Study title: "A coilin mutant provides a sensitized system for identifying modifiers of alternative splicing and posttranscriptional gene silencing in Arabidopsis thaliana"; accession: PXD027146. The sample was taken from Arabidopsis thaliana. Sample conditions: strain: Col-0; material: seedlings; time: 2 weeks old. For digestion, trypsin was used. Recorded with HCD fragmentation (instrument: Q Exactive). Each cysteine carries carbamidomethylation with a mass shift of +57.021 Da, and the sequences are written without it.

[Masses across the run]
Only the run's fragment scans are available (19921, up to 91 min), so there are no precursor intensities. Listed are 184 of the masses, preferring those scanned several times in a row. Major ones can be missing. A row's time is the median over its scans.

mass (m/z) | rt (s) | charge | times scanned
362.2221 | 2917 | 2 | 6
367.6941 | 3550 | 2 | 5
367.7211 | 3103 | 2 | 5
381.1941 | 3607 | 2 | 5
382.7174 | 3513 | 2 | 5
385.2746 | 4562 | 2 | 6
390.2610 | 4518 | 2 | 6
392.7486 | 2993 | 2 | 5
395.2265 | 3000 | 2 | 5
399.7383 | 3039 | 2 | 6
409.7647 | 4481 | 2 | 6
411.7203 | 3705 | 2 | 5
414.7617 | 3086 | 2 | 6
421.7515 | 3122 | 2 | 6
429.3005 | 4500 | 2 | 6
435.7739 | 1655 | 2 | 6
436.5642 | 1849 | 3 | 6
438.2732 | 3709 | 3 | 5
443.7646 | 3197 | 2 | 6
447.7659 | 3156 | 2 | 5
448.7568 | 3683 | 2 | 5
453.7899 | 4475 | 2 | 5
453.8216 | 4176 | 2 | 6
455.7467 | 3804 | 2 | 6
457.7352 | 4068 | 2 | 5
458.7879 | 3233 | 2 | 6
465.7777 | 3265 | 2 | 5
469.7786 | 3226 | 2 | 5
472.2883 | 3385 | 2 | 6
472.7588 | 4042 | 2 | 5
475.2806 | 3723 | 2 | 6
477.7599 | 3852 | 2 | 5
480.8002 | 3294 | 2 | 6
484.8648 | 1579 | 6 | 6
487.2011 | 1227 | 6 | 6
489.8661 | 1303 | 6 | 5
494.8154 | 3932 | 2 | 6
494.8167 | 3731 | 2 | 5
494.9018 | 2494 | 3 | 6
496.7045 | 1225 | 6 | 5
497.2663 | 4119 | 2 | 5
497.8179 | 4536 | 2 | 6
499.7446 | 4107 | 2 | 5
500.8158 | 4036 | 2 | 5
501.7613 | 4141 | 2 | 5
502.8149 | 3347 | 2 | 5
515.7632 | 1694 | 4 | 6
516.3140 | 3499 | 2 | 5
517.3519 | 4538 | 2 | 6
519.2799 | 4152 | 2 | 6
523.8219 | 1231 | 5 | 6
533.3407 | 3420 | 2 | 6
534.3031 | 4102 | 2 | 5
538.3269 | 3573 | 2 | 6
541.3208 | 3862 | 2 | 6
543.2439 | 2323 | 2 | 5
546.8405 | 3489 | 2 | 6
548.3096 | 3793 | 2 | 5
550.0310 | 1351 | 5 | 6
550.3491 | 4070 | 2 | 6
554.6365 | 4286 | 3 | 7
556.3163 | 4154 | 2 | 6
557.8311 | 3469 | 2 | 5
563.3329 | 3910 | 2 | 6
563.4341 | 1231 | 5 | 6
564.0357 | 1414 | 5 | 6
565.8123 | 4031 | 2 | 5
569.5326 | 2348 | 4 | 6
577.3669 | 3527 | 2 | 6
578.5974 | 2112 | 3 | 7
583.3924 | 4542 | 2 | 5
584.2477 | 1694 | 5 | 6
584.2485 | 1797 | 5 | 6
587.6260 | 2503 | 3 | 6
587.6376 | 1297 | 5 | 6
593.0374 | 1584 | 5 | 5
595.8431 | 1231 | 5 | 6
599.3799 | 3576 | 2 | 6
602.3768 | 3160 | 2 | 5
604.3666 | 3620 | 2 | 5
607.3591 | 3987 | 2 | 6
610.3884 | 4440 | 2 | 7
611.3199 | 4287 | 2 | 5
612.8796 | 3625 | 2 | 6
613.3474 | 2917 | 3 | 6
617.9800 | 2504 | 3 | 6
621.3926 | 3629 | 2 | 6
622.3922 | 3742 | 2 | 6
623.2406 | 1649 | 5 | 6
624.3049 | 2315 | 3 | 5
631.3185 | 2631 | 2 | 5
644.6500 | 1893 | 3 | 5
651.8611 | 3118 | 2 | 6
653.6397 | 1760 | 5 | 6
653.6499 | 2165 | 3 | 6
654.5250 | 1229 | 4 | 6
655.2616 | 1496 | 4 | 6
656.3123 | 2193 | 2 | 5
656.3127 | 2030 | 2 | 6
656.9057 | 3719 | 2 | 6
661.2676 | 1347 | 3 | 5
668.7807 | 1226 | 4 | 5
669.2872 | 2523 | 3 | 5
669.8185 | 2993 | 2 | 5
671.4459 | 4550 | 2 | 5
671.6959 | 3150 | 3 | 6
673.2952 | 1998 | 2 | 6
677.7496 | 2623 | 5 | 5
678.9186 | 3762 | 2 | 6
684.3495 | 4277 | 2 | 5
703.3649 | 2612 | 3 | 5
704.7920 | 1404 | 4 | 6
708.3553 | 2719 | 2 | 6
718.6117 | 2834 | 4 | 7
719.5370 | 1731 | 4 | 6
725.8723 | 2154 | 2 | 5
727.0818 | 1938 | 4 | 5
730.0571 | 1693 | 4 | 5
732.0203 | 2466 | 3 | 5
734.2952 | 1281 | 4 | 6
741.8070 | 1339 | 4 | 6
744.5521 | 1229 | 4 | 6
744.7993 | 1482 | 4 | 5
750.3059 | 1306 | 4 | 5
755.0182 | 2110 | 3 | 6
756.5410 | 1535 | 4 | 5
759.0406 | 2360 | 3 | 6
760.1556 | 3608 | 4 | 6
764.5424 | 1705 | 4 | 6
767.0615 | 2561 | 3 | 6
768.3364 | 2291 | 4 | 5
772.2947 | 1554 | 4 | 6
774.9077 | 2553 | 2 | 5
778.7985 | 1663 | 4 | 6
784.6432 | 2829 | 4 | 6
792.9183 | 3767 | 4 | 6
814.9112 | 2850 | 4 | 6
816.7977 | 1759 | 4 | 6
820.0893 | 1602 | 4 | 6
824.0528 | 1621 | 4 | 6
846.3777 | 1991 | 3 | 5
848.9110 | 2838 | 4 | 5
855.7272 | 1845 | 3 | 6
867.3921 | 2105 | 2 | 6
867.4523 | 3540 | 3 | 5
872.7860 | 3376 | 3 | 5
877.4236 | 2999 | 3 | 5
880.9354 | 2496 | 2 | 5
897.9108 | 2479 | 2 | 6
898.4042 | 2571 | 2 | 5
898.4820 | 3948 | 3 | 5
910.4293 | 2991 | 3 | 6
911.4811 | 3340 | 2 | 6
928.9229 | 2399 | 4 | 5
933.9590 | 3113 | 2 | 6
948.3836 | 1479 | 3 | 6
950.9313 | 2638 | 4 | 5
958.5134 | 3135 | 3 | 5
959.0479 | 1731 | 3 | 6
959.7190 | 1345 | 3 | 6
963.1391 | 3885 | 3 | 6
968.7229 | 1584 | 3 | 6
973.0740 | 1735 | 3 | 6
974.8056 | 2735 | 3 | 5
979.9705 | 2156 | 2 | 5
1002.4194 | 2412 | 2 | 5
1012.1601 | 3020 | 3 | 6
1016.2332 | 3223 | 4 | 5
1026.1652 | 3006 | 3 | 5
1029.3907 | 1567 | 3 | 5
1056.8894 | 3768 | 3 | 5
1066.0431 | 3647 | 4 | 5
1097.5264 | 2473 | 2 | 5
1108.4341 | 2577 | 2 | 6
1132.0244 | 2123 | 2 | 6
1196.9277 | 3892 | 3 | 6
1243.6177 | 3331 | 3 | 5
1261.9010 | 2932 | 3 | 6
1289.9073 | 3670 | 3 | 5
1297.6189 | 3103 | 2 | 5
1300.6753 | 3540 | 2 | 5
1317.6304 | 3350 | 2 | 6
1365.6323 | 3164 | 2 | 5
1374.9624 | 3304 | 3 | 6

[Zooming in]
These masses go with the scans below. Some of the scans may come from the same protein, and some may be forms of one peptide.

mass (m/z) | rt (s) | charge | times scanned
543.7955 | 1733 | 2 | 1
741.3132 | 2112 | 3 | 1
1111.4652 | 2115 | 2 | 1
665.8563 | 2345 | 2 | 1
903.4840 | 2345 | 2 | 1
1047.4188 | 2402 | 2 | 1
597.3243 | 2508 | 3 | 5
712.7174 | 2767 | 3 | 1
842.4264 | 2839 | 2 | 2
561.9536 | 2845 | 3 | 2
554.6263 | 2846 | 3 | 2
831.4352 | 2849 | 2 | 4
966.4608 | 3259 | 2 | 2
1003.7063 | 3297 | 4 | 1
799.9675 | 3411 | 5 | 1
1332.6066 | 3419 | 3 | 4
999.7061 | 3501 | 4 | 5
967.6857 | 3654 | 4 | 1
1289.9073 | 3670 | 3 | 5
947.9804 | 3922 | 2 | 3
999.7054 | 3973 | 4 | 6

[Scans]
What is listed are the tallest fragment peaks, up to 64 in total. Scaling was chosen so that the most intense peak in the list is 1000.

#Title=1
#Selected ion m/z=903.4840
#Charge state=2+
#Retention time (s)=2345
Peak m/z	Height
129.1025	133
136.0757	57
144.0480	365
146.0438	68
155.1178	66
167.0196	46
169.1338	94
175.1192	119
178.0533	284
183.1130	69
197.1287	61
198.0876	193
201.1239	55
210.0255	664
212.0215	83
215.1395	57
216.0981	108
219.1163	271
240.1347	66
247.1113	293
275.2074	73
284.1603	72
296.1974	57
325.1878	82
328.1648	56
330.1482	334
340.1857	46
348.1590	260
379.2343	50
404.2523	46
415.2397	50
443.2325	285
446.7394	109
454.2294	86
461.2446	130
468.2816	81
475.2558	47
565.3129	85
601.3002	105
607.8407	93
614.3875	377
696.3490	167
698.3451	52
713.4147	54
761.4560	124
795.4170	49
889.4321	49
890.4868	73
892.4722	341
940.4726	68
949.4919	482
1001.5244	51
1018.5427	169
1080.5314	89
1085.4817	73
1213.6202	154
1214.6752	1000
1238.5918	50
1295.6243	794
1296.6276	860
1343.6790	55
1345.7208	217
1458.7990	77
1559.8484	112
Assigned peaks: 129.1025 [y1-H2O] | 183.1130 [b2-CH4SO] | 219.1163 [a2] | 247.1113 [b2] | 275.2074 [y2] | 284.1603 [b3-CH4SO] | 325.1878 [int(PVQ)] | 330.1482 [b3-H2O] | 340.1857 [int(PIE)] | 348.1590 [b3] | 404.2523 [y3] | 443.2325 [b4-H2O] | 454.2294 [int(PVQE)] | 461.2446 [b4] | 468.2816 [int(PIEK)] | 601.3002 [int(PVQEF)] | 607.8407 [y10(2+)] | 614.3875 [y5] | 761.4560 [y6] | 890.4868 [y7] | 1001.5244 [y8-NH3] | 1018.5427 [y8] | 1214.6752 [y10] | 1345.7208 [y11] | 1458.7990 [y12] | 1559.8484 [y13]
Leading candidate: M[+15.9949]VTLMPVQEFPIEKK 0.99
Protein: Coilin (COIL, Q8RWK8)

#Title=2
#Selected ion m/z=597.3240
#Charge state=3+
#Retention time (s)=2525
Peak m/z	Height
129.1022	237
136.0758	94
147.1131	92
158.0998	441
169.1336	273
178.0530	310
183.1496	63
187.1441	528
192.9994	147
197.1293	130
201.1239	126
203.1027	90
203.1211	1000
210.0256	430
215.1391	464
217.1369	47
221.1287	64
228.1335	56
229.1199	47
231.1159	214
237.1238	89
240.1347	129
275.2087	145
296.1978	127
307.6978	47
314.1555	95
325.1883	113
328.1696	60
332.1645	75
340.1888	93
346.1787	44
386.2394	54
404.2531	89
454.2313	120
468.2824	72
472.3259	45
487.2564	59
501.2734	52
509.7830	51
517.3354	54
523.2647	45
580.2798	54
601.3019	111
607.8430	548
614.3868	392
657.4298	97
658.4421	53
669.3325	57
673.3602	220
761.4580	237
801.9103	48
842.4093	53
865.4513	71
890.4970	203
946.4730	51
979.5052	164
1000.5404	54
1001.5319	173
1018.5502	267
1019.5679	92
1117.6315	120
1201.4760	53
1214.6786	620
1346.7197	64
Compared with scan 1, this peptide measures about 16.00 Da lighter. The peaks in common include that scan's y2, y3, y5, y6, y7, y8, y10 and y10(2+). Moved by the same mass: that scan's b3 to 332.1645.
Assigned peaks: 129.1022 [y1-H2O] | 147.1131 [y1] | 169.1336 [int(PV-CO)] | 187.1441 [int(TL-CO)] | 197.1293 [int(PV)] | 201.1239 [int(VT)] | 203.1211 [a2] | 215.1391 [int(TL)] | 228.1335 [int(VQ)] | 231.1159 [b2] | 275.2087 [y2] | 307.6978 [y5(2+)] | 314.1555 [b3-H2O] | 325.1883 [int(PVQ)] | 328.1696 [int(MPV)] | 332.1645 [b3] | 340.1888 [int(PIE)] | 346.1787 [int(TLM)] | 386.2394 [y3-H2O] | 404.2531 [y3] | 454.2313 [int(PVQE)] | 468.2824 [int(PIEK)] | 487.2564 [int(EFPI)] | 501.2734 [y8-NH3(2+)] | 509.7830 [y8(2+)] | 517.3354 [y4] | 601.3019 [int(PVQEF)] | 607.8430 [y10(2+)] | 614.3868 [y5] | 673.3602 [y11(2+)] | 761.4580 [y6] | 890.4970 [y7] | 1000.5404 [y8-H2O] | 1001.5319 [y8-NH3] | 1018.5502 [y8] | 1117.6315 [y9] | 1214.6786 [y10]
Leading candidate: MVTLMPVQEFPIEKK 0.99
Protein: Coilin (COIL, Q8RWK8)

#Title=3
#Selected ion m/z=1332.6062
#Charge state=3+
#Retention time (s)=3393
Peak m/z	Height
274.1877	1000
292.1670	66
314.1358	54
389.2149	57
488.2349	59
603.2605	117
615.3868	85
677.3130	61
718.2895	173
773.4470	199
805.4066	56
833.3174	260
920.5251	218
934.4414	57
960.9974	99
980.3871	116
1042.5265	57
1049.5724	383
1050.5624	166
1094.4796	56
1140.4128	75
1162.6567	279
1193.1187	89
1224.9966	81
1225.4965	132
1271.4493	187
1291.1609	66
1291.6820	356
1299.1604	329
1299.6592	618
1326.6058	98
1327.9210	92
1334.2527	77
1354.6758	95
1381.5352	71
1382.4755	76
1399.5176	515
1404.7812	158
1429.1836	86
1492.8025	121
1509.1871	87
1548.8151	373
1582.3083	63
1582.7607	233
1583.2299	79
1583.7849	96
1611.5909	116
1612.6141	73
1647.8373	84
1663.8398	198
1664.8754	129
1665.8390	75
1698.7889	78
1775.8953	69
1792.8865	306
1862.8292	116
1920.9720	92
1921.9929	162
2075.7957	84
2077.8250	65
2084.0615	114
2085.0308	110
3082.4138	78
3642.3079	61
Assigned peaks: 274.1877 [y2] | 292.1670 [int(YK)] | 314.1358 [int(PDT)] | 389.2149 [y3] | 488.2349 [b4] | 603.2605 [b5] | 615.3868 [y5] | 677.3130 [int(PDTSLY)] | 718.2895 [b6] | 773.4470 [y7] | 833.3174 [b7] | 920.5251 [y8] | 960.9974 [y17(2+)] | 980.3871 [b8] | 1042.5265 [y18(2+)] | 1049.5724 [y9] | 1140.4128 [b9] | 1162.6567 [y10] | 1193.1187 [y21(2+)] | 1271.4493 [b10] | 1291.6820 [y11] | 1299.1604 [y23(2+)] | 1299.6592 [y23(2+) iso1] | 1326.6058 [p-H2O(3+)] | 1354.6758 [y24-NH3(2+)] | 1382.4755 [b11-NH3] | 1399.5176 [b11] | 1404.7812 [y12] | 1548.8151 [y14] | 1611.5909 [b13] | 1663.8398 [y15] | 1775.8953 [y16-NH3] | 1792.8865 [y16] | 1920.9720 [y17] | 2075.7957 [b17] | 2084.0615 [y18]
Leading candidate: KTEEDDDFCMQPDTSLYKEDGSLEIEFSALLDVR 0.99
Protein: Coilin (COIL, Q8RWK8)

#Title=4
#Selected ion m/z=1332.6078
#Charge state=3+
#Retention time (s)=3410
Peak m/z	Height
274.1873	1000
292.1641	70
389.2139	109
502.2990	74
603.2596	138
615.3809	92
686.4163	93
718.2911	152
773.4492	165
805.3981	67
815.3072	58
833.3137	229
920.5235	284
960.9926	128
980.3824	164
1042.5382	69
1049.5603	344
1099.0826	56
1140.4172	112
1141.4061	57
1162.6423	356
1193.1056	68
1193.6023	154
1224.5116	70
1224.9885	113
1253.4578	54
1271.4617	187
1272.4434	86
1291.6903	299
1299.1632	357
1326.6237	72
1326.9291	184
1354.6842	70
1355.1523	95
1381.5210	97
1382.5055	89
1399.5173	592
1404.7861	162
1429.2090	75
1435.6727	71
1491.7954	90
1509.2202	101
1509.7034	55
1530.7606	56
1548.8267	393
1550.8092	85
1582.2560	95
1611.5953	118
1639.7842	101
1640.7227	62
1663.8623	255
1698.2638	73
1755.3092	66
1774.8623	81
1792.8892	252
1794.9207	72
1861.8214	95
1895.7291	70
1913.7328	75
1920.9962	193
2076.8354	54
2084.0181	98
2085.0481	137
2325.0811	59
Same precursor as scan 3 and at about the same time. Shared peaks include that scan's y15, y16, y17, y17(2+), y18, y18(2+), y21(2+) and y23(2+).
Assigned peaks: 274.1873 [y2] | 292.1641 [int(YK)] | 389.2139 [y3] | 502.2990 [y4] | 603.2596 [b5] | 615.3809 [y5] | 686.4163 [y6] | 718.2911 [b6] | 773.4492 [y7] | 815.3072 [b7-H2O] | 833.3137 [b7] | 920.5235 [y8] | 960.9926 [y17(2+)] | 980.3824 [b8] | 1042.5382 [y18(2+)] | 1049.5603 [y9] | 1099.0826 [y19(2+)] | 1140.4172 [b9] | 1162.6423 [y10] | 1193.1056 [y21(2+)] | 1193.6023 [y21(2+) iso1] | 1224.5116 [b20(2+)] | 1253.4578 [b10-H2O] | 1271.4617 [b10] | 1291.6903 [y11] | 1299.1632 [y23(2+)] | 1326.6237 [p-H2O(3+)] | 1326.9291 [p-NH3(3+)] | 1354.6842 [y24-NH3(2+)] | 1381.5210 [b11-H2O] | 1382.5055 [b11-NH3] | 1399.5173 [b11] | 1404.7861 [y12] | 1491.7954 [y13] | 1548.8267 [y14] | 1582.2560 [y27(2+)] | 1611.5953 [b13] | 1639.7842 [y28(2+)] | 1663.8623 [y15] | 1774.8623 [y16-H2O] | 1792.8892 [y16] | 1861.8214 [b32(2+)] | 1895.7291 [b16-NH3] | 1920.9962 [y17] | 2084.0181 [y18]
Leading candidate: KTEEDDDFCMQPDTSLYKEDGSLEIEFSALLDVR 0.99
Protein: Coilin (COIL, Q8RWK8)

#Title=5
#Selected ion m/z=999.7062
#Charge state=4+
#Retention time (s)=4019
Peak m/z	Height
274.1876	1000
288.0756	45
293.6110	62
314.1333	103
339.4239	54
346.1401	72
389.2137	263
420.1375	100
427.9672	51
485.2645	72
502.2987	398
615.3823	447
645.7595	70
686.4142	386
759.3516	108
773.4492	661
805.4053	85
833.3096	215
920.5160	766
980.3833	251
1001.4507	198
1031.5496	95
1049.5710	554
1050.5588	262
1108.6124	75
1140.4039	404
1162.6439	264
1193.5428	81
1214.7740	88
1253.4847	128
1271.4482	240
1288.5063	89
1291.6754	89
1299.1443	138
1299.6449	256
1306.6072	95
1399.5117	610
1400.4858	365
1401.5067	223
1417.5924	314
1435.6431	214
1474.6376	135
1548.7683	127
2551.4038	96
The same neutral mass as scan 3, at another charge, but 10 min later. Recurring here: that scan's y3, y5, y7, y8, y9, y10, y11 and y23(2+).
Assigned peaks: 274.1876 [y2] | 314.1333 [int(PDT)] | 389.2137 [y3] | 420.1375 [int(CMQ)] | 485.2645 [y4-NH3] | 502.2987 [y4] | 615.3823 [y5] | 686.4142 [y6] | 773.4492 [y7] | 833.3096 [b7] | 920.5160 [y8] | 980.3833 [b8] | 1031.5496 [y9-H2O] | 1049.5710 [y9] | 1140.4039 [b9] | 1162.6439 [y10] | 1271.4482 [b10] | 1291.6754 [y11] | 1299.1443 [y23(2+)] | 1299.6449 [y23(2+) iso1] | 1399.5117 [b11] | 1417.5924 [b24(2+)]
Leading candidate: KTEEDDDFCMQPDTSLYKEDGSLEIEFSALLDVR 0.90
Protein: Coilin (COIL, Q8RWK8)

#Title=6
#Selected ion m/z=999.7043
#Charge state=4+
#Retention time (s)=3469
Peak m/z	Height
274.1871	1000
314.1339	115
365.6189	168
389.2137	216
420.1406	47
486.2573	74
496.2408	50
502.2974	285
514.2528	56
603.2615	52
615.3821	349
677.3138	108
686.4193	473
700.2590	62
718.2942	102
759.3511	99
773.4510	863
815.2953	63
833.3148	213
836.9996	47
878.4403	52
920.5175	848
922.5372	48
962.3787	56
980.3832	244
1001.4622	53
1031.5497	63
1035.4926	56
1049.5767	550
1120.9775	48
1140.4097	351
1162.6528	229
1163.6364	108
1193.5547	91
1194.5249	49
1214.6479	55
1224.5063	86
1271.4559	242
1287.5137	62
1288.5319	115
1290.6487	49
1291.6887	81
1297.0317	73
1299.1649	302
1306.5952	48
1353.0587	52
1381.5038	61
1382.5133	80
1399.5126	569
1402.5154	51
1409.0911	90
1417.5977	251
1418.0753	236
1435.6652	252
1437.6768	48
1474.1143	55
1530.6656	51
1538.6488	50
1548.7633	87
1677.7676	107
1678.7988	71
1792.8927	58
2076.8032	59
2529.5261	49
The same precursor as scan 5, but 9 min earlier. Shared peaks include scan 5's y3, y4, y5, y6, y7, y8, y10 and y11.
Assigned peaks: 274.1871 [y2] | 314.1339 [int(PDT)] | 389.2137 [y3] | 502.2974 [y4] | 514.2528 [int(PDTSL)] | 603.2615 [b5] | 615.3821 [y5] | 677.3138 [int(PDTSLY)] | 686.4193 [y6] | 700.2590 [b11(2+)] | 718.2942 [b6] | 773.4510 [y7] | 833.3148 [b7] | 920.5175 [y8] | 962.3787 [b8-H2O] | 980.3832 [b8] | 1031.5497 [y9-H2O] | 1140.4097 [b9] | 1162.6528 [y10] | 1224.5063 [b20(2+)] | 1271.4559 [b10] | 1287.5137 [b22-H2O(2+)] | 1290.6487 [y23-NH3(2+)] | 1291.6887 [y11] | 1353.0587 [b23(2+)] | 1381.5038 [b11-H2O] | 1382.5133 [b11-H2O iso1] | 1399.5126 [b11] | 1417.5977 [b24(2+)] | 1474.1143 [b25(2+)] | 1538.6488 [b26(2+)] | 1792.8927 [y16]
Leading candidate: KTEEDDDFCMQPDTSLYKEDGSLEIEFSALLDVR 0.99
Protein: Coilin (COIL, Q8RWK8)

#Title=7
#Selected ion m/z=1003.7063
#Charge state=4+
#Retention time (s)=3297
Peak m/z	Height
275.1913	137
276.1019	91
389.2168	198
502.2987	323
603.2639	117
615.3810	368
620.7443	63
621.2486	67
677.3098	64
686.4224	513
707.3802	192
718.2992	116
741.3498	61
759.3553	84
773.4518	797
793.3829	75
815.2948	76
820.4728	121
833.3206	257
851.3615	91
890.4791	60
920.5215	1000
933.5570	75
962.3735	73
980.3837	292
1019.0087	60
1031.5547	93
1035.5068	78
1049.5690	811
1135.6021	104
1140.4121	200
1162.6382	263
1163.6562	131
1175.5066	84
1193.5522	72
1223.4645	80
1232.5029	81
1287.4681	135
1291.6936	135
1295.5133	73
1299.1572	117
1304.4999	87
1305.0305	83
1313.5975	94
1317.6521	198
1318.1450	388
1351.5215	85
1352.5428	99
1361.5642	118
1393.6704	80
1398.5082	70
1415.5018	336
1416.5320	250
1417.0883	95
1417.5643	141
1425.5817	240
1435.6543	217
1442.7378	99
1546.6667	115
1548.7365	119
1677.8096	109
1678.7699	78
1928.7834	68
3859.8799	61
Compared with scan 4, this peptide measures about 15.99 Da heavier. The peaks in common include that scan's y5, y6, y7, y8, y9, y10, y11 and y23(2+). Shifted by that mass, divided by the ion's charge: that scan's b10 to 1287.4681, b11 to 1415.5018, b20(2+) to 1232.5029.
Assigned peaks: 276.1019 [int(M[+15.9949]Q)] | 389.2168 [y3] | 502.2987 [y4] | 603.2639 [b5] | 615.3810 [y5] | 686.4224 [y6] | 718.2992 [b6] | 773.4518 [y7] | 815.2948 [b7-H2O] | 833.3206 [b7] | 920.5215 [y8] | 962.3735 [b8-H2O] | 980.3837 [b8] | 1031.5547 [y9-H2O] | 1049.5690 [y9] | 1140.4121 [b9] | 1162.6382 [y10] | 1175.5066 [y30(3+)] | 1223.4645 [b20-H2O(2+)] | 1232.5029 [b20(2+)] | 1287.4681 [b10] | 1291.6936 [y11] | 1295.5133 [b22-H2O(2+)] | 1299.1572 [y23(2+)] | 1304.4999 [b22(2+)] | 1351.5215 [b11-CH4SO] | 1352.5428 [b23-NH3(2+)] | 1398.5082 [b11-NH3] | 1415.5018 [b11] | 1417.0883 [b24-NH3(2+)] | 1425.5817 [b24(2+)] | 1546.6667 [b26(2+)] | 1928.7834 [b16]
Leading candidate: KTEEDDDFCM[+15.9949]QPDTSLYKEDGSLEIEFSALLDVR 0.99
Protein: Coilin (COIL, Q8RWK8)

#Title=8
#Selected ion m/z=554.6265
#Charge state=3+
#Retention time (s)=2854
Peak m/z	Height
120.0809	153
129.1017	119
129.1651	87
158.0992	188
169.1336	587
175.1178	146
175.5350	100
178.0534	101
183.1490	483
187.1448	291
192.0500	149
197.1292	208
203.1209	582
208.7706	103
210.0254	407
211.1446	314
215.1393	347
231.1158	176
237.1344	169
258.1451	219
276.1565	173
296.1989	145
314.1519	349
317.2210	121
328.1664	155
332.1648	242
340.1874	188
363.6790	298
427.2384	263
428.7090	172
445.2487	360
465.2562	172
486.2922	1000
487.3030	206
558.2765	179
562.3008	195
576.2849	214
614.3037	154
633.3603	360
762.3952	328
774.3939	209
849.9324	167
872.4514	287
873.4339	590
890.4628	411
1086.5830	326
Against scan 2, this peptide measures about 128.09 Da lighter. Shared peaks include scan 2's b2 and b3. Shifted by that mass: scan 2's y3 to 276.1565 (y2 here), y5 to 486.2922 (y4 here), y6 to 633.3603 (y5 here), y7 to 762.3952 (y6 here), y8 to 890.4628 (y7 here).
Assigned peaks: 120.0809 [imm F] | 129.1017 [y1-H2O] | 169.1336 [int(PV-CO)] | 183.1490 [int(PI-CO)] | 187.1448 [int(TL-CO)] | 197.1292 [int(PV)] | 203.1209 [a2] | 211.1446 [int(PI)] | 215.1393 [int(TL)] | 231.1158 [b2] | 258.1451 [y2-H2O] | 276.1565 [y2] | 314.1519 [b3-H2O] | 328.1664 [int(MPV)] | 332.1648 [b3] | 340.1874 [int(PIE)] | 427.2384 [b4-H2O] | 445.2487 [b4] | 486.2922 [y4] | 558.2765 [b5-H2O] | 576.2849 [b5] | 633.3603 [y5] | 762.3952 [y6] | 872.4514 [y7-H2O] | 873.4339 [y7-NH3] | 890.4628 [y7] | 1086.5830 [y9]
Leading candidate: MVTLMPVQEFPIEK 0.99
Protein: Coilin (COIL, Q8RWK8)

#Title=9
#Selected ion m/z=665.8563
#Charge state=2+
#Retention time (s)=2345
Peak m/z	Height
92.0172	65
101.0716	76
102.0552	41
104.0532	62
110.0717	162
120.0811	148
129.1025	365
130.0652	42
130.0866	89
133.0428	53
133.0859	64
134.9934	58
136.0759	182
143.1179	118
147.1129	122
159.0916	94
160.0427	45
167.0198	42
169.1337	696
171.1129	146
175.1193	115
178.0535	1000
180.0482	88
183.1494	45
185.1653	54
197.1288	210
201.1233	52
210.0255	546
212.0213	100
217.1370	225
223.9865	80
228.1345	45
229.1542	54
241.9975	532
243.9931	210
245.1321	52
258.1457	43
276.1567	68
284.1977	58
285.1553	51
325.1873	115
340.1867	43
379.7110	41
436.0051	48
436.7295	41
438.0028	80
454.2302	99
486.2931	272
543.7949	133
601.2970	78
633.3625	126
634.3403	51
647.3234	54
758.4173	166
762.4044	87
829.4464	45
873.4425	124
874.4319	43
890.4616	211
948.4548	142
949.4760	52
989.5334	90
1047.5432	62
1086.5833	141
Against scan 8, the neutral mass is about 331.16 Da lighter. Recurring here: scan 8's y2, y4, y5, y6, y7 and y9. Moved by the same mass: that scan's b5 to 245.1321 (b2 here).
Assigned peaks: 101.0716 [imm Q] | 102.0552 [imm E] | 104.0532 [imm M] | 120.0811 [imm F] | 129.1025 [y1-H2O] | 130.0866 [y1-NH3] | 147.1129 [y1] | 217.1370 [a2] | 245.1321 [b2] | 258.1457 [y2-H2O] | 276.1567 [y2] | 325.1873 [int(PVQ)] | 340.1867 [int(PIE)] | 436.7295 [y7-H2O(2+)] | 454.2302 [int(PVQE)] | 486.2931 [y4] | 543.7949 [y9(2+)] | 601.2970 [int(PVQEF)] | 633.3625 [y5] | 762.4044 [y6] | 873.4425 [y7-NH3] | 890.4616 [y7] | 989.5334 [y8] | 1086.5833 [y9]
Leading candidate: LMPVQEFPIEK 0.99
Protein: Coilin (COIL, Q8RWK8)

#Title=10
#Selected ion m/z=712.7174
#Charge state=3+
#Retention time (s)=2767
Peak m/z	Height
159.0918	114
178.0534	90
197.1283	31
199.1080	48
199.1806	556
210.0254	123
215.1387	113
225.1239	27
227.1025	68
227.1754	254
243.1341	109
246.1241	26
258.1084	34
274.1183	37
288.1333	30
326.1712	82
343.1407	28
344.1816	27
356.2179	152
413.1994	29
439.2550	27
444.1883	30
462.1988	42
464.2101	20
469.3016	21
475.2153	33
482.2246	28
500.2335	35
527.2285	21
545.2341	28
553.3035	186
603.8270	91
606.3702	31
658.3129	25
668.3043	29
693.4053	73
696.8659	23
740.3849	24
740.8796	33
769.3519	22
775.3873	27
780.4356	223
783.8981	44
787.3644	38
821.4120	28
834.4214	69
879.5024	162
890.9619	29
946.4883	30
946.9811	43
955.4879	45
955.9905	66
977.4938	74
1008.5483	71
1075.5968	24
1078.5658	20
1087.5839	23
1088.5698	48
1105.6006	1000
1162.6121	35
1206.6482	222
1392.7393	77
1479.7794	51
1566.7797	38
Assigned peaks: 159.0918 [imm W] | 197.1283 [int(LT-H2O)] | 199.1080 [int(TP)] | 199.1806 [a2] | 215.1387 [int(LT)] | 225.1239 [int(IE-H2O)] | 227.1025 [int(PE)] | 227.1754 [b2] | 243.1341 [int(IE)] | 246.1241 [int(SW-CO)] | 274.1183 [int(SW)] | 288.1333 [int(WT)] | 326.1712 [int(PEV)] | 344.1816 [int(ELT)] | 356.2179 [b3] | 462.1988 [int(TSSW)] | 469.3016 [b4] | 500.2335 [int(PEVSS)] | 553.3035 [y10(2+)] | 603.8270 [y11(2+)] | 606.3702 [y5] | 693.4053 [y6] | 696.8659 [y12(2+)] | 740.3849 [y13(2+)] | 775.3873 [y14-NH3(2+)] | 780.4356 [y7] | 783.8981 [y14(2+)] | 834.4214 [y15(2+)] | 879.5024 [y8] | 890.9619 [y16(2+)] | 946.4883 [y17-H2O(2+)] | 946.9811 [y17-NH3(2+)] | 955.4879 [y17(2+)] | 955.9905 [y17(2+) iso1] | 1008.5483 [y9] | 1087.5839 [y10-H2O] | 1088.5698 [y10-NH3] | 1105.6006 [y10] | 1206.6482 [y11] | 1392.7393 [y12] | 1566.7797 [y14]
Leading candidate: LIELTSSWTPEVSSFRVGK 0.99
Protein: Coilin (COIL, Q8RWK8)

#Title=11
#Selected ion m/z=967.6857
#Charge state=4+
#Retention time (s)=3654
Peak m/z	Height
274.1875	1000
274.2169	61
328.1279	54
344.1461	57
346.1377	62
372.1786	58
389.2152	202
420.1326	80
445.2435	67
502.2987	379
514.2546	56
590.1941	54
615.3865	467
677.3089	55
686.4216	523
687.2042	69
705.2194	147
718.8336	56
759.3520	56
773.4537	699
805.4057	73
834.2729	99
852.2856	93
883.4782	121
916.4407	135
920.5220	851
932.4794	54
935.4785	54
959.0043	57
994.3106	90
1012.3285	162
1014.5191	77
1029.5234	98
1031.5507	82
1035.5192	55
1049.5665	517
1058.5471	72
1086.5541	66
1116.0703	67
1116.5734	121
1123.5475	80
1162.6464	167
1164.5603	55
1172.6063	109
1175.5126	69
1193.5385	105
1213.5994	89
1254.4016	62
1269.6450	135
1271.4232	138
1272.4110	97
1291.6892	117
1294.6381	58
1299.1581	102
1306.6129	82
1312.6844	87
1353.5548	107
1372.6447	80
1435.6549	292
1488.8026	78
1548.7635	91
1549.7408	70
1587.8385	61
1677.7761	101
Relative to scan 6, the neutral mass is about 128.07 Da lighter. Recurring here: scan 6's y3, y4, y5, y6, y7, y8, y10 and y11. Moved by the same mass, divided by the ion's charge: scan 6's b9 to 1012.3285 (b8 here), b11 to 1271.4232 (b10 here), b24(2+) to 1353.5548 (b23(2+) here).
Assigned peaks: 274.1875 [y2] | 372.1786 [int(EIE)] | 389.2152 [y3] | 502.2987 [y4] | 514.2546 [int(PDTSL)] | 590.1941 [b5] | 615.3865 [y5] | 686.4216 [y6] | 687.2042 [b6-H2O] | 705.2194 [b6] | 773.4537 [y7] | 834.2729 [b7-H2O] | 852.2856 [b7] | 920.5220 [y8] | 994.3106 [b8-H2O] | 1012.3285 [b8] | 1031.5507 [y9-H2O] | 1049.5665 [y9] | 1162.6464 [y10] | 1254.4016 [b10-NH3] | 1271.4232 [b10] | 1291.6892 [y11] | 1299.1581 [y23(2+)] | 1353.5548 [b23(2+)]
Leading candidate: TEEDDDFCMQPDTSLYKEDGSLEIEFSALLDVR 0.90
Protein: Coilin (COIL, Q8RWK8)

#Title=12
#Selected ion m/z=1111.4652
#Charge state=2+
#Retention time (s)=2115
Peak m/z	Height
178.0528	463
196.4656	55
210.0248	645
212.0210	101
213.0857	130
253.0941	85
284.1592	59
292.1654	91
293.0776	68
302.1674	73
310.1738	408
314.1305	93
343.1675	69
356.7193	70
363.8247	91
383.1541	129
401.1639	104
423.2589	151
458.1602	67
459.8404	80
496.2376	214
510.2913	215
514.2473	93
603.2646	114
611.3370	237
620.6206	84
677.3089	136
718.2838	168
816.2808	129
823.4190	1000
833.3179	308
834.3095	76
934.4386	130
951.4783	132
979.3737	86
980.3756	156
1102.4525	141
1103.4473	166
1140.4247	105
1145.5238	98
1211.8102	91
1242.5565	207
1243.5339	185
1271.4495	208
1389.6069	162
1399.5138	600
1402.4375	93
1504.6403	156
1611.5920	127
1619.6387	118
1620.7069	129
Against scan 6, the neutral mass is about 1773.87 Da lighter. The peaks in common include scan 6's b5, b6, b7, b8, b9, b10 and b11.
Assigned peaks: 213.0857 [int(PD)] | 292.1654 [y2-H2O] | 310.1738 [y2] | 401.1639 [int(PDTS)] | 423.2589 [y3] | 510.2913 [y4] | 514.2473 [int(PDTSL)] | 603.2646 [b5] | 611.3370 [y5] | 677.3089 [int(PDTSLY)] | 718.2838 [b6] | 816.2808 [b7-NH3] | 823.4190 [y7] | 833.3179 [b7] | 934.4386 [y8-NH3] | 951.4783 [y8] | 980.3756 [b8] | 1102.4525 [p-H2O(2+)] | 1140.4247 [b9] | 1242.5565 [y10] | 1271.4495 [b10] | 1389.6069 [y11] | 1399.5138 [b11] | 1504.6403 [y12] | 1611.5920 [b13]
Leading candidate: KTEEDDDFCMQPDTSLYK 0.99
Protein: Coilin (COIL, Q8RWK8)

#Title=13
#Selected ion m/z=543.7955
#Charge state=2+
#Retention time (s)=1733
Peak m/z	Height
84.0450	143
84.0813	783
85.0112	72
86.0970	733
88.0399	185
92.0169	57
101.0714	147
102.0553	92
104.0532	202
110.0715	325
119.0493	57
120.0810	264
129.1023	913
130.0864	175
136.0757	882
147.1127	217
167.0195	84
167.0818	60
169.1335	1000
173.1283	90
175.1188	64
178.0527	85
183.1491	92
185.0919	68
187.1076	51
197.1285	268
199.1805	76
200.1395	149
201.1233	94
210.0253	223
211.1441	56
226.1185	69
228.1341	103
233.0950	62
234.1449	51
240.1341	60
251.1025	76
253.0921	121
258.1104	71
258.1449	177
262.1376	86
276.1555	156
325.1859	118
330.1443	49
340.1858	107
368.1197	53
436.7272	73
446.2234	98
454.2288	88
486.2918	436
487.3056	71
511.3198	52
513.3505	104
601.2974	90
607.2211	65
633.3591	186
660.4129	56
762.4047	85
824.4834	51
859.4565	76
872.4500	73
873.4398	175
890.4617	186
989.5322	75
Compared with scan 9, the neutral mass is about 244.12 Da lighter. The peaks in common include that scan's y1, y2, y4, y5, y6, y7 and y8.
Assigned peaks: 84.0450 [imm E-H2O] | 84.0813 [imm K-NH3] | 86.0970 [imm L/I] | 101.0714 [imm Q] | 102.0553 [imm E] | 120.0810 [imm F] | 129.1023 [y1-H2O] | 130.0864 [y1-NH3] | 147.1127 [y1] | 169.1335 [a2] | 183.1491 [int(PI-CO)] | 197.1285 [b2] | 200.1395 [int(VQ-CO)] | 211.1441 [int(PI)] | 228.1341 [int(VQ)] | 258.1104 [int(QE)] | 258.1449 [y2-H2O] | 276.1555 [y2] | 325.1859 [b3] | 340.1858 [int(PIE)] | 436.7272 [y7-H2O(2+)] | 454.2288 [b4] | 486.2918 [y4] | 601.2974 [b5] | 633.3591 [y5] | 762.4047 [y6] | 872.4500 [y7-H2O] | 873.4398 [y7-NH3] | 890.4617 [y7] | 989.5322 [y8]
Leading candidate: PVQEFPIEK 0.99
Protein: Coilin (COIL, Q8RWK8)

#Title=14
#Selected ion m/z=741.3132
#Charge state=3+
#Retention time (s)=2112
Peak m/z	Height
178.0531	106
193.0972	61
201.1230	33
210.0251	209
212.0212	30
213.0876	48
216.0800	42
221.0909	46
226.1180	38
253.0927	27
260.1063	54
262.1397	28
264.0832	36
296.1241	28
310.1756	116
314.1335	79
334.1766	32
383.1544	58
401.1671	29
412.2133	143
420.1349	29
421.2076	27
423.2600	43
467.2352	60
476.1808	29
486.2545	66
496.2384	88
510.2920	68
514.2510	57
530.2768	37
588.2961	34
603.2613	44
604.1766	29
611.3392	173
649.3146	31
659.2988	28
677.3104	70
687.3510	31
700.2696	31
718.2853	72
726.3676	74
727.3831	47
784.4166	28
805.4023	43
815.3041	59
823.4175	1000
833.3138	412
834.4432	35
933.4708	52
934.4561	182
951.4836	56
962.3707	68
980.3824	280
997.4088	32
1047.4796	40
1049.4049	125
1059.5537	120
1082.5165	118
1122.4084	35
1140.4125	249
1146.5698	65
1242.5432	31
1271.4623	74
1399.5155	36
The same neutral mass as scan 12, at another charge and at about the same time. Shared peaks include that scan's b11, y2, y3, y4, y5, y7, y8 and y10.
Assigned peaks: 201.1230 [int(SL)] | 213.0876 [int(PD)] | 226.1180 [int(QP)] | 260.1063 [int(MQ)] | 296.1241 [int(PDT-H2O)] | 310.1756 [y2] | 314.1335 [int(PDT)] | 401.1671 [int(PDTS)] | 412.2133 [y7(2+)] | 420.1349 [int(CMQ)] | 423.2600 [y3] | 467.2352 [y8-H2O(2+)] | 510.2920 [y4] | 514.2510 [int(PDTSL)] | 603.2613 [b5] | 611.3392 [y5] | 677.3104 [int(PDTSLY)] | 718.2853 [b6] | 726.3676 [y6] | 805.4023 [y7-H2O] | 815.3041 [b7-H2O] | 823.4175 [y7] | 833.3138 [b7] | 933.4708 [y8-H2O] | 934.4561 [y8-NH3] | 951.4836 [y8] | 962.3707 [b8-H2O] | 980.3824 [b8] | 1082.5165 [y9] | 1122.4084 [b9-H2O] | 1140.4125 [b9] | 1242.5432 [y10] | 1271.4623 [b10] | 1399.5155 [b11]
Leading candidate: KTEEDDDFCMQPDTSLYK 0.99
Protein: Coilin (COIL, Q8RWK8)
Another precursor seems to contribute: GYISPQFVTNPEK, charge 2, m/z 740.38; its peaks: 221.0909 [b2] | 334.1766 [b3] | 421.2076 [b4] | 588.2961 [y5] | 1146.5698 [y10]

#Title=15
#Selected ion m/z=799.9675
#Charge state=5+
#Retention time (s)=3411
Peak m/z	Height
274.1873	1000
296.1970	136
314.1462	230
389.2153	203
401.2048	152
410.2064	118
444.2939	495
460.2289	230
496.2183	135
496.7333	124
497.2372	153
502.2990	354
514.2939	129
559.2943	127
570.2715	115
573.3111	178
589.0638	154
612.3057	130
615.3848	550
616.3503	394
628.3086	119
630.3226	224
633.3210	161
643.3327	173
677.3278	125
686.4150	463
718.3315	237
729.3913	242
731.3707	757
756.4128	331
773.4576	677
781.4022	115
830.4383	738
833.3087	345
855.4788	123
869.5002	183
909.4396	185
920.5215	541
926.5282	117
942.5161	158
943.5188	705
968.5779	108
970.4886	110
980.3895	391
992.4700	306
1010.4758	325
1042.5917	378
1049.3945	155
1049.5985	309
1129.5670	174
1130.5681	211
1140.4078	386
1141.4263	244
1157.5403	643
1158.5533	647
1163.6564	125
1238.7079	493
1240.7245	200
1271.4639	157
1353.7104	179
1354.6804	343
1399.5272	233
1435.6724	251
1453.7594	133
Same neutral mass as scan 4, in a different charge state and at about the same time. Shared peaks include that scan's b11, y2, y3, y4, y5, y6, y7 and y8.
Assigned peaks: 274.1873 [y2] | 389.2153 [y3] | 502.2990 [y4] | 573.3111 [y10-NH3(2+)] | 615.3848 [y5] | 686.4150 [y6] | 756.4128 [y7-NH3] | 773.4576 [y7] | 833.3087 [b7] | 920.5215 [y8] | 980.3895 [b8] | 1140.4078 [b9] | 1271.4639 [b10] | 1354.6804 [y24-NH3(2+)] | 1399.5272 [b11]
Leading candidate: KTEEDDDFCMQPDTSLYKEDGSLEIEFSALLDVR 0.90
Protein: Coilin (COIL, Q8RWK8)
Another precursor seems to contribute: RMPTFFETFPVVLVDGDGIVR, charge 3, m/z 799.09; its peaks: 444.2939 [y4] | 633.3210 [b5] | 731.3707 [y7] | 830.4383 [y8] | 943.5188 [y9] | 1010.4758 [b8] | 1042.5917 [y10] | 1157.5403 [b9] | 1238.7079 [y12]

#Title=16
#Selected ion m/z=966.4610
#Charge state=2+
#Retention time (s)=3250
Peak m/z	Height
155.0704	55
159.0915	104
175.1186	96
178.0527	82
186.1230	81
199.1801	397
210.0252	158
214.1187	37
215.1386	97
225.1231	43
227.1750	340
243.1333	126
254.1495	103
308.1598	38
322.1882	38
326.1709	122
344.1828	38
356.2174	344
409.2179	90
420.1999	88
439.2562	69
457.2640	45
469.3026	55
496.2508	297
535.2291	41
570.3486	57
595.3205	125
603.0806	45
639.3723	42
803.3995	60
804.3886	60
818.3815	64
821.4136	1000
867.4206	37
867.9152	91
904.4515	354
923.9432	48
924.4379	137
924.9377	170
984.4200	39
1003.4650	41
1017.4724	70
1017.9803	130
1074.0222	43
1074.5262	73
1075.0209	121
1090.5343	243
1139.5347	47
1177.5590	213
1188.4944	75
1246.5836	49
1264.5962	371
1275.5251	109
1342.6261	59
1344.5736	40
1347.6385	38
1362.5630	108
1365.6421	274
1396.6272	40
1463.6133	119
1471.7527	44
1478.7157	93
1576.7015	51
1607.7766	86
Against scan 10, the neutral mass is about 204.22 Da lighter. Recurring here: scan 10's b2, b3 and b4. Moved by the same mass: scan 10's y12 to 1188.4944 (y9 here), y14 to 1362.5630 (y11 here).
Assigned peaks: 159.0915 [imm W] | 175.1186 [y1] | 199.1801 [a2] | 215.1386 [int(LT)] | 225.1231 [int(IE-H2O)] | 227.1750 [b2] | 243.1333 [int(IE)] | 308.1598 [int(PEV-H2O)] | 322.1882 [y2] | 326.1709 [int(PEV)] | 344.1828 [int(ELT)] | 356.2174 [b3] | 409.2179 [y3] | 457.2640 [int(IELT)] | 469.3026 [b4] | 496.2508 [y4] | 570.3486 [b5] | 595.3205 [y5] | 639.3723 [b6-H2O] | 803.3995 [y7-H2O] | 804.3886 [y7-NH3] | 821.4136 [y7] | 904.4515 [y8-H3PO4] | 984.4200 [y8-H2O] | 1090.5343 [y9-H3PO4] | 1177.5590 [y10-H3PO4] | 1188.4944 [y9] | 1264.5962 [y11-H3PO4] | 1275.5251 [y10] | 1344.5736 [y11-H2O] | 1362.5630 [y11] | 1365.6421 [y12-H3PO4] | 1463.6133 [y12] | 1478.7157 [y13-H3PO4] | 1576.7015 [y13] | 1607.7766 [y14-H3PO4]
Leading candidate: LIELTSSWT[+79.9663]PEVSSFR 0.99
Protein: Coilin (COIL, Q8RWK8)

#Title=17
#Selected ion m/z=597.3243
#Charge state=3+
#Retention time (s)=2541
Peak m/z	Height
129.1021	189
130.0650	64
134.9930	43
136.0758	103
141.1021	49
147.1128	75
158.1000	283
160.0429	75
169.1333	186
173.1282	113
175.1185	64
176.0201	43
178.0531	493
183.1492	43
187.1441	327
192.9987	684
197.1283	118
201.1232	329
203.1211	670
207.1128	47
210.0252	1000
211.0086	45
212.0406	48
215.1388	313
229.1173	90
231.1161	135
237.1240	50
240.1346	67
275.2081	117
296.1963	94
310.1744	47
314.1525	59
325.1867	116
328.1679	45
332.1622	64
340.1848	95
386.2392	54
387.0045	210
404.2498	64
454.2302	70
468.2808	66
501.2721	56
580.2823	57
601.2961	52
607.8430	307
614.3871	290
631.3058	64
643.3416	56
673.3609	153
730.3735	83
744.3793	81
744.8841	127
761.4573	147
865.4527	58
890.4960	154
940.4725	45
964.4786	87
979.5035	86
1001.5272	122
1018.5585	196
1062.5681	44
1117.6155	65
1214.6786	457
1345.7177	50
Same precursor as scan 2 and at about the same time. Recurring here: that scan's y5, y6, y7, y8, y9, y10, y10(2+) and y11(2+).
Assigned peaks: 129.1021 [y1-H2O] | 147.1128 [y1] | 203.1211 [a2] | 231.1161 [b2] | 275.2081 [y2] | 314.1525 [b3-H2O] | 325.1867 [int(PVQ)] | 328.1679 [int(MPV)] | 332.1622 [b3] | 340.1848 [int(PIE)] | 386.2392 [y3-H2O] | 404.2498 [y3] | 454.2302 [int(PVQE)] | 468.2808 [int(PIEK)] | 501.2721 [y8-NH3(2+)] | 601.2961 [int(PVQEF)] | 607.8430 [y10(2+)] | 614.3871 [y5] | 673.3609 [y11(2+)] | 761.4573 [y6] | 890.4960 [y7] | 1001.5272 [y8-NH3] | 1018.5585 [y8] | 1117.6155 [y9] | 1214.6786 [y10] | 1345.7177 [y11]
Leading candidate: MVTLMPVQEFPIEKK 0.99
Protein: Coilin (COIL, Q8RWK8)

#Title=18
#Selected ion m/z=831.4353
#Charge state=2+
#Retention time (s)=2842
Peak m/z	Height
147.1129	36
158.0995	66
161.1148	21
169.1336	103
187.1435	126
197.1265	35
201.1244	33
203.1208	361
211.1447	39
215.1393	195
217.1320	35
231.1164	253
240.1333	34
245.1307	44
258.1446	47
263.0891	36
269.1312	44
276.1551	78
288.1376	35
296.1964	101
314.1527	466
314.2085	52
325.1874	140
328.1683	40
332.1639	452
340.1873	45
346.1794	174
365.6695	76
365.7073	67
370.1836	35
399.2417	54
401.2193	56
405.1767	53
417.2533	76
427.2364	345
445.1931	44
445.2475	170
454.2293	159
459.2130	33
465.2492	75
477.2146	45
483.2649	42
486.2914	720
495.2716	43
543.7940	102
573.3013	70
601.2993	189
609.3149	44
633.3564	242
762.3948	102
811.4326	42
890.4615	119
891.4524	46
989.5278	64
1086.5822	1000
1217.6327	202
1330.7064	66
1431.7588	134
The same neutral mass as scan 8, at another charge and at about the same time. Recurring here: scan 8's b2, b3, b4, y2, y4, y5, y7 and y9.
Assigned peaks: 147.1129 [y1] | 169.1336 [int(PV-CO)] | 187.1435 [int(TL-CO)] | 197.1265 [int(PV)] | 201.1244 [int(VT)] | 203.1208 [a2] | 211.1447 [int(PI)] | 215.1393 [int(TL)] | 231.1164 [b2] | 245.1307 [int(LM)] | 258.1446 [y2-H2O] | 276.1551 [y2] | 296.1964 [int(VTL-H2O)] | 314.1527 [b3-H2O] | 314.2085 [int(VTL)] | 325.1874 [int(PVQ)] | 328.1683 [int(MPV)] | 332.1639 [b3] | 340.1873 [int(PIE)] | 346.1794 [int(TLM)] | 405.1767 [int(QEF)] | 417.2533 [a4] | 427.2364 [b4-H2O] | 445.2475 [b4] | 454.2293 [int(PVQE)] | 486.2914 [y4] | 495.2716 [y8(2+)] | 543.7940 [y9(2+)] | 601.2993 [int(PVQEF)] | 609.3149 [y10(2+)] | 633.3564 [y5] | 890.4615 [y7] | 989.5278 [y8] | 1086.5822 [y9] | 1217.6327 [y10] | 1330.7064 [y11] | 1431.7588 [y12]
Leading candidate: MVTLMPVQEFPIEK 0.99
Protein: Coilin (COIL, Q8RWK8)

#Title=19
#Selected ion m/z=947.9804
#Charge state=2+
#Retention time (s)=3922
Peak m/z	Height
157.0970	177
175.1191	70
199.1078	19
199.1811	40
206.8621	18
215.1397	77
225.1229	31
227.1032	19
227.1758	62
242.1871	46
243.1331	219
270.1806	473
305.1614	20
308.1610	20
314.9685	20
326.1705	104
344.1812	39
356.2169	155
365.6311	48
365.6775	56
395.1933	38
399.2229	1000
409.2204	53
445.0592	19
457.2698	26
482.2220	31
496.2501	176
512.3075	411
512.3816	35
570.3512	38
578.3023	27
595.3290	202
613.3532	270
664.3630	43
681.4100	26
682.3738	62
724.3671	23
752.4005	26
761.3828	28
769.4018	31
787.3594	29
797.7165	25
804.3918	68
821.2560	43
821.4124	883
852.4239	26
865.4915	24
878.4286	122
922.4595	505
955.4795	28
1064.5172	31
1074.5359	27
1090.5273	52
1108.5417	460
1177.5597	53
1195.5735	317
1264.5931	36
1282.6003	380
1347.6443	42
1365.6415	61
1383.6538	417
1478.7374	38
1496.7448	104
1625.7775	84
Against scan 16, the neutral mass is about 36.96 Da lighter. Shared peaks include scan 16's y1, y3, y4 and y7.
Assigned peaks: 157.0970 [b1] | 175.1191 [y1] | 199.1078 [int(TP)] | 215.1397 [int(LT)] | 225.1229 [int(IE-H2O)] | 227.1032 [int(PE)] | 242.1871 [a2] | 243.1331 [int(IE)] | 270.1806 [b2] | 305.1614 [y2-NH3] | 308.1610 [int(PEV-H2O)] | 326.1705 [int(PEV)] | 344.1812 [int(ELT)] | 356.2169 [int(IEL)] | 399.2229 [b3] | 409.2204 [y3] | 496.2501 [y4] | 512.3075 [b4] | 613.3532 [b5] | 682.3738 [b6-H2O] | 724.3671 [y6] | 769.4018 [b7-H2O] | 804.3918 [y7-NH3] | 821.4124 [y7] | 922.4595 [y8] | 955.4795 [b8-H2O] | 1074.5359 [b9] | 1090.5273 [y9-H2O] | 1108.5417 [y9] | 1177.5597 [y10-H2O] | 1195.5735 [y10] | 1264.5931 [y11-H2O] | 1282.6003 [y11] | 1365.6415 [y12-H2O] | 1383.6538 [y12] | 1478.7374 [y13-H2O] | 1496.7448 [y13] | 1625.7775 [y14]
Leading candidate: [+43.0058]-LIELTSSWTPEVSSFR 0.90
Protein: Coilin (COIL, Q8RWK8)

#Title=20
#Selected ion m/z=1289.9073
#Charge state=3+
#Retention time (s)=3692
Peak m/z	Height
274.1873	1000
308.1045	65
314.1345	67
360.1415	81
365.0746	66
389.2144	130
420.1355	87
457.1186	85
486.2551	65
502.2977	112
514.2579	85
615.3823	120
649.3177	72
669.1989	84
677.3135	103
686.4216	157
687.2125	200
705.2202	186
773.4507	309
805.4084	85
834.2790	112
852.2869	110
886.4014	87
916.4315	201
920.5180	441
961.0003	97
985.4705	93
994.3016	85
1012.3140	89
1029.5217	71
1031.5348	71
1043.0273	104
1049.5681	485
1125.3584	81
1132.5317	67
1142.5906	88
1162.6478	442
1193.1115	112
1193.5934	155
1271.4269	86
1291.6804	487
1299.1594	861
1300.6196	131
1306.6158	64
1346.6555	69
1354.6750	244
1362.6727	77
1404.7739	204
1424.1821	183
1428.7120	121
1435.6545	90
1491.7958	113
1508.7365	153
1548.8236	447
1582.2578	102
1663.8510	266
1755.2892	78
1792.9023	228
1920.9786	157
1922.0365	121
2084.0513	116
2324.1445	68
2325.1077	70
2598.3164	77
Same neutral mass as scan 11, in a different charge state. Recurring here: that scan's y5, y6, y7, y8, y9, y10, y11 and y23(2+).
Assigned peaks: 274.1873 [y2] | 308.1045 [int(FC)] | 314.1345 [int(PDT)] | 360.1415 [b3] | 389.2144 [y3] | 420.1355 [int(CMQ)] | 502.2977 [y4] | 615.3823 [y5] | 677.3135 [int(PDTSLY)] | 686.4216 [y6] | 687.2125 [b6-H2O] | 705.2202 [b6] | 773.4507 [y7] | 834.2790 [b7-H2O] | 852.2869 [b7] | 920.5180 [y8] | 961.0003 [y17(2+)] | 994.3016 [b8-H2O] | 1012.3140 [b8] | 1049.5681 [y9] | 1125.3584 [b9-H2O] | 1142.5906 [y20(2+)] | 1162.6478 [y10] | 1193.1115 [y21(2+)] | 1271.4269 [b10] | 1291.6804 [y11] | 1299.1594 [y23(2+)] | 1354.6750 [y24-NH3(2+)] | 1404.7739 [y12] | 1428.7120 [y25(2+)] | 1491.7958 [y13] | 1508.7365 [y26(2+)] | 1548.8236 [y14] | 1582.2578 [y27(2+)] | 1663.8510 [y15] | 1792.9023 [y16] | 1920.9786 [y17] | 2084.0513 [y18]
Leading candidate: TEEDDDFCMQPDTSLYKEDGSLEIEFSALLDVR 0.99
Protein: Coilin (COIL, Q8RWK8)

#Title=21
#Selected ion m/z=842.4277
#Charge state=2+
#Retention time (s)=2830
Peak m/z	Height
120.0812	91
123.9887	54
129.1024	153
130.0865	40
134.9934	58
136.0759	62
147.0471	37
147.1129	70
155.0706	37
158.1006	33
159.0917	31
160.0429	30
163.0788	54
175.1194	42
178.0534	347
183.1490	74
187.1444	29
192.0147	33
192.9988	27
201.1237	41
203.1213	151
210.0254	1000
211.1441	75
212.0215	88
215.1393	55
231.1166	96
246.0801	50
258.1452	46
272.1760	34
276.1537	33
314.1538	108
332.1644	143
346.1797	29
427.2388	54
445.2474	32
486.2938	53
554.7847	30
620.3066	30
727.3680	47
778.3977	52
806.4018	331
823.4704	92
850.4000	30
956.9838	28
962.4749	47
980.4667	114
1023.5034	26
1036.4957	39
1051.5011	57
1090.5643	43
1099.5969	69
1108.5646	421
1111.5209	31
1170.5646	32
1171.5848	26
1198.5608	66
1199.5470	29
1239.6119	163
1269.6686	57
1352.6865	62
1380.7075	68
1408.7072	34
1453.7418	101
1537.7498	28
Relative to scan 8, this peptide measures about 21.98 Da heavier. Recurring here: that scan's b2, b3, b4, y2 and y4. Shifted by that mass: that scan's y9 to 1108.5646.
Assigned peaks: 120.0812 [imm F] | 129.1024 [y1-H2O] | 130.0865 [y1-NH3] | 147.1129 [y1] | 203.1213 [a2] | 231.1166 [b2] | 258.1452 [y2-H2O] | 276.1537 [y2] | 314.1538 [b3-H2O] | 332.1644 [b3] | 346.1797 [int(TLM)] | 427.2388 [b4-H2O] | 445.2474 [b4] | 486.2938 [y4] | 554.7847 [y9(2+)] | 620.3066 [y10(2+)] | 727.3680 [y12(2+)] | 1023.5034 [a9] | 1051.5011 [b9] | 1090.5643 [y9-H2O] | 1108.5646 [y9] | 1170.5646 [a10] | 1198.5608 [b10] | 1239.6119 [y10] | 1352.6865 [y11] | 1380.7075 [a12] | 1408.7072 [b12] | 1453.7418 [y12] | 1537.7498 [b13]
Leading candidate: MVTLMPVQEFPIEK + a sodium ion in place of a proton (+21.982 Da) (site open) 0.90
Protein: Coilin (COIL, Q8RWK8)

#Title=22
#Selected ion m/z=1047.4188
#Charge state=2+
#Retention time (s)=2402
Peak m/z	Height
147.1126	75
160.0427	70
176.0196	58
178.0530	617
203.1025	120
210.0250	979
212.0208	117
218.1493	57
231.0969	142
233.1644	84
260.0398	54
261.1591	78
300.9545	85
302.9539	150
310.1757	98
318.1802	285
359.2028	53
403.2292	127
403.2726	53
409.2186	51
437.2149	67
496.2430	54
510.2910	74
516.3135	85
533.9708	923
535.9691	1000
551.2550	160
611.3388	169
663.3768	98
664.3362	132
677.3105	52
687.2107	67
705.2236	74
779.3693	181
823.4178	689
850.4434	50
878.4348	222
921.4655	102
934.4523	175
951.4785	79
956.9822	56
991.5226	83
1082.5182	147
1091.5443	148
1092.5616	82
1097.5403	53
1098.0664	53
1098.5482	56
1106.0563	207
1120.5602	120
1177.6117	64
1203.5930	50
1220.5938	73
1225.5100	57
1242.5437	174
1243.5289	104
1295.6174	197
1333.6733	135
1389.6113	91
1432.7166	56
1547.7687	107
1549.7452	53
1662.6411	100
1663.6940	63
Relative to scan 12, this peptide measures about 128.09 Da lighter. Recurring here: that scan's y2, y4, y5, y7, y8, y10 and y11. Shifted by that mass: scan 12's b7 to 705.2236 (b6 here).
Assigned peaks: 147.1126 [y1] | 203.1025 [a2] | 231.0969 [b2] | 310.1757 [y2] | 510.2910 [y4] | 611.3388 [y5] | 677.3105 [int(PDTSLY)] | 687.2107 [b6-H2O] | 705.2236 [b6] | 823.4178 [y7] | 934.4523 [y8-NH3] | 951.4785 [y8] | 1082.5182 [y9] | 1225.5100 [y10-NH3] | 1242.5437 [y10] | 1389.6113 [y11]
Leading candidate: TEEDDDFCMQPDTSLYK 0.99
Protein: Coilin (COIL, Q8RWK8)

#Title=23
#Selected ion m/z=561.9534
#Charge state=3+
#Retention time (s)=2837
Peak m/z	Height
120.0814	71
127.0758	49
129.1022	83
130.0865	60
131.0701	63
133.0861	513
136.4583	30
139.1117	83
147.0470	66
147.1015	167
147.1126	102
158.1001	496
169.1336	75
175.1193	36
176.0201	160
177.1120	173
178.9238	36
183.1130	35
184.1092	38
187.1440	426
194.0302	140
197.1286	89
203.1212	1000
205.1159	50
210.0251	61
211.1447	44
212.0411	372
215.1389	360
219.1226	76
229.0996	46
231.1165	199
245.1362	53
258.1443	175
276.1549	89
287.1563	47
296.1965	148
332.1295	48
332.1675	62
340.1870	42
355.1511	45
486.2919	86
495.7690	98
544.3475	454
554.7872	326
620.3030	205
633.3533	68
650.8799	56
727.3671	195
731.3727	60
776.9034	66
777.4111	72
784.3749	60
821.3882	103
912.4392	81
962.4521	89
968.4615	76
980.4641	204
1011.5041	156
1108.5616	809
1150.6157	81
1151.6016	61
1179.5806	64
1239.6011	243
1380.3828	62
The same neutral mass as scan 21, in a different charge state and at about the same time. Shared peaks include scan 21's y1, y2, y4, y9, y9(2+), y10, y10(2+) and y12(2+).
Assigned peaks: 120.0814 [imm F] | 129.1022 [y1-H2O] | 130.0865 [y1-NH3] | 147.1126 [y1] | 169.1336 [int(PV-CO)] | 187.1440 [int(TL-CO)] | 197.1286 [int(PV)] | 203.1212 [a2] | 211.1447 [int(PI)] | 215.1389 [int(TL)] | 229.0996 [int(MP)] | 231.1165 [b2] | 258.1443 [y2-H2O] | 276.1549 [y2] | 332.1675 [b3] | 340.1870 [int(PIE)] | 486.2919 [y4] | 554.7872 [y9(2+)] | 620.3030 [y10(2+)] | 633.3533 [y5] | 727.3671 [y12(2+)] | 776.9034 [y13(2+)] | 777.4111 [y13(2+) iso1] | 784.3749 [y6] | 912.4392 [y7] | 1011.5041 [y8] | 1108.5616 [y9] | 1239.6011 [y10]
Leading candidate: MVTLMPVQEFPIEK + a sodium ion in place of a proton (+21.982 Da) (site open) 0.90
Protein: Coilin (COIL, Q8RWK8)

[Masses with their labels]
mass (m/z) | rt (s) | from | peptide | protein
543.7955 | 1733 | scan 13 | PVQEFPIEK | COIL
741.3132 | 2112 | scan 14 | KTEEDDDFCMQPDTSLYK | COIL
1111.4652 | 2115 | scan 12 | KTEEDDDFCMQPDTSLYK | COIL
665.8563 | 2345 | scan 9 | LMPVQEFPIEK | COIL
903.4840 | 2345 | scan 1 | M[+15.9949]VTLMPVQEFPIEKK | COIL
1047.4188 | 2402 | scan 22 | TEEDDDFCMQPDTSLYK | COIL
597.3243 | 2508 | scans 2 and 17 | MVTLMPVQEFPIEKK | COIL
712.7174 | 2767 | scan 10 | LIELTSSWTPEVSSFRVGK | COIL
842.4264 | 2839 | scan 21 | MVTLMPVQEFPIEK with a sodium ion in place of a proton (+21.982 Da) (unlocalised) | COIL
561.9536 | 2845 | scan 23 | MVTLMPVQEFPIEK + a sodium ion in place of a proton (+21.982 Da) (site open) | COIL
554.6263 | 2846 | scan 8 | MVTLMPVQEFPIEK | COIL
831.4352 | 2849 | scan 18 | MVTLMPVQEFPIEK | COIL
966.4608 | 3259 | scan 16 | LIELTSSWT[+79.9663]PEVSSFR | COIL
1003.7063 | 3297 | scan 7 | KTEEDDDFCM[+15.9949]QPDTSLYKEDGSLEIEFSALLDVR | COIL
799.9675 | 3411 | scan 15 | KTEEDDDFCMQPDTSLYKEDGSLEIEFSALLDVR | COIL
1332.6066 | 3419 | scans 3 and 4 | KTEEDDDFCMQPDTSLYKEDGSLEIEFSALLDVR | COIL
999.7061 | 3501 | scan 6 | KTEEDDDFCMQPDTSLYKEDGSLEIEFSALLDVR | COIL
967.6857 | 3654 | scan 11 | TEEDDDFCMQPDTSLYKEDGSLEIEFSALLDVR | COIL
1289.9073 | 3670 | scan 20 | TEEDDDFCMQPDTSLYKEDGSLEIEFSALLDVR | COIL
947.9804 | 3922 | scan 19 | [+43.0058]-LIELTSSWTPEVSSFR | COIL
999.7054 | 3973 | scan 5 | KTEEDDDFCMQPDTSLYKEDGSLEIEFSALLDVR | COIL

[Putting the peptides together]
- Scans 1, 2, 3, 4, 5, 6, 7, 8, 9, 10, 11, 12, 13, 14, 15, 16, 17, 18, 19, 20, 21, 22 and 23: 10 peptides of Coilin (COIL, Q8RWK8). These scans cover residues 430-448 and 458-505 of its 608 residues.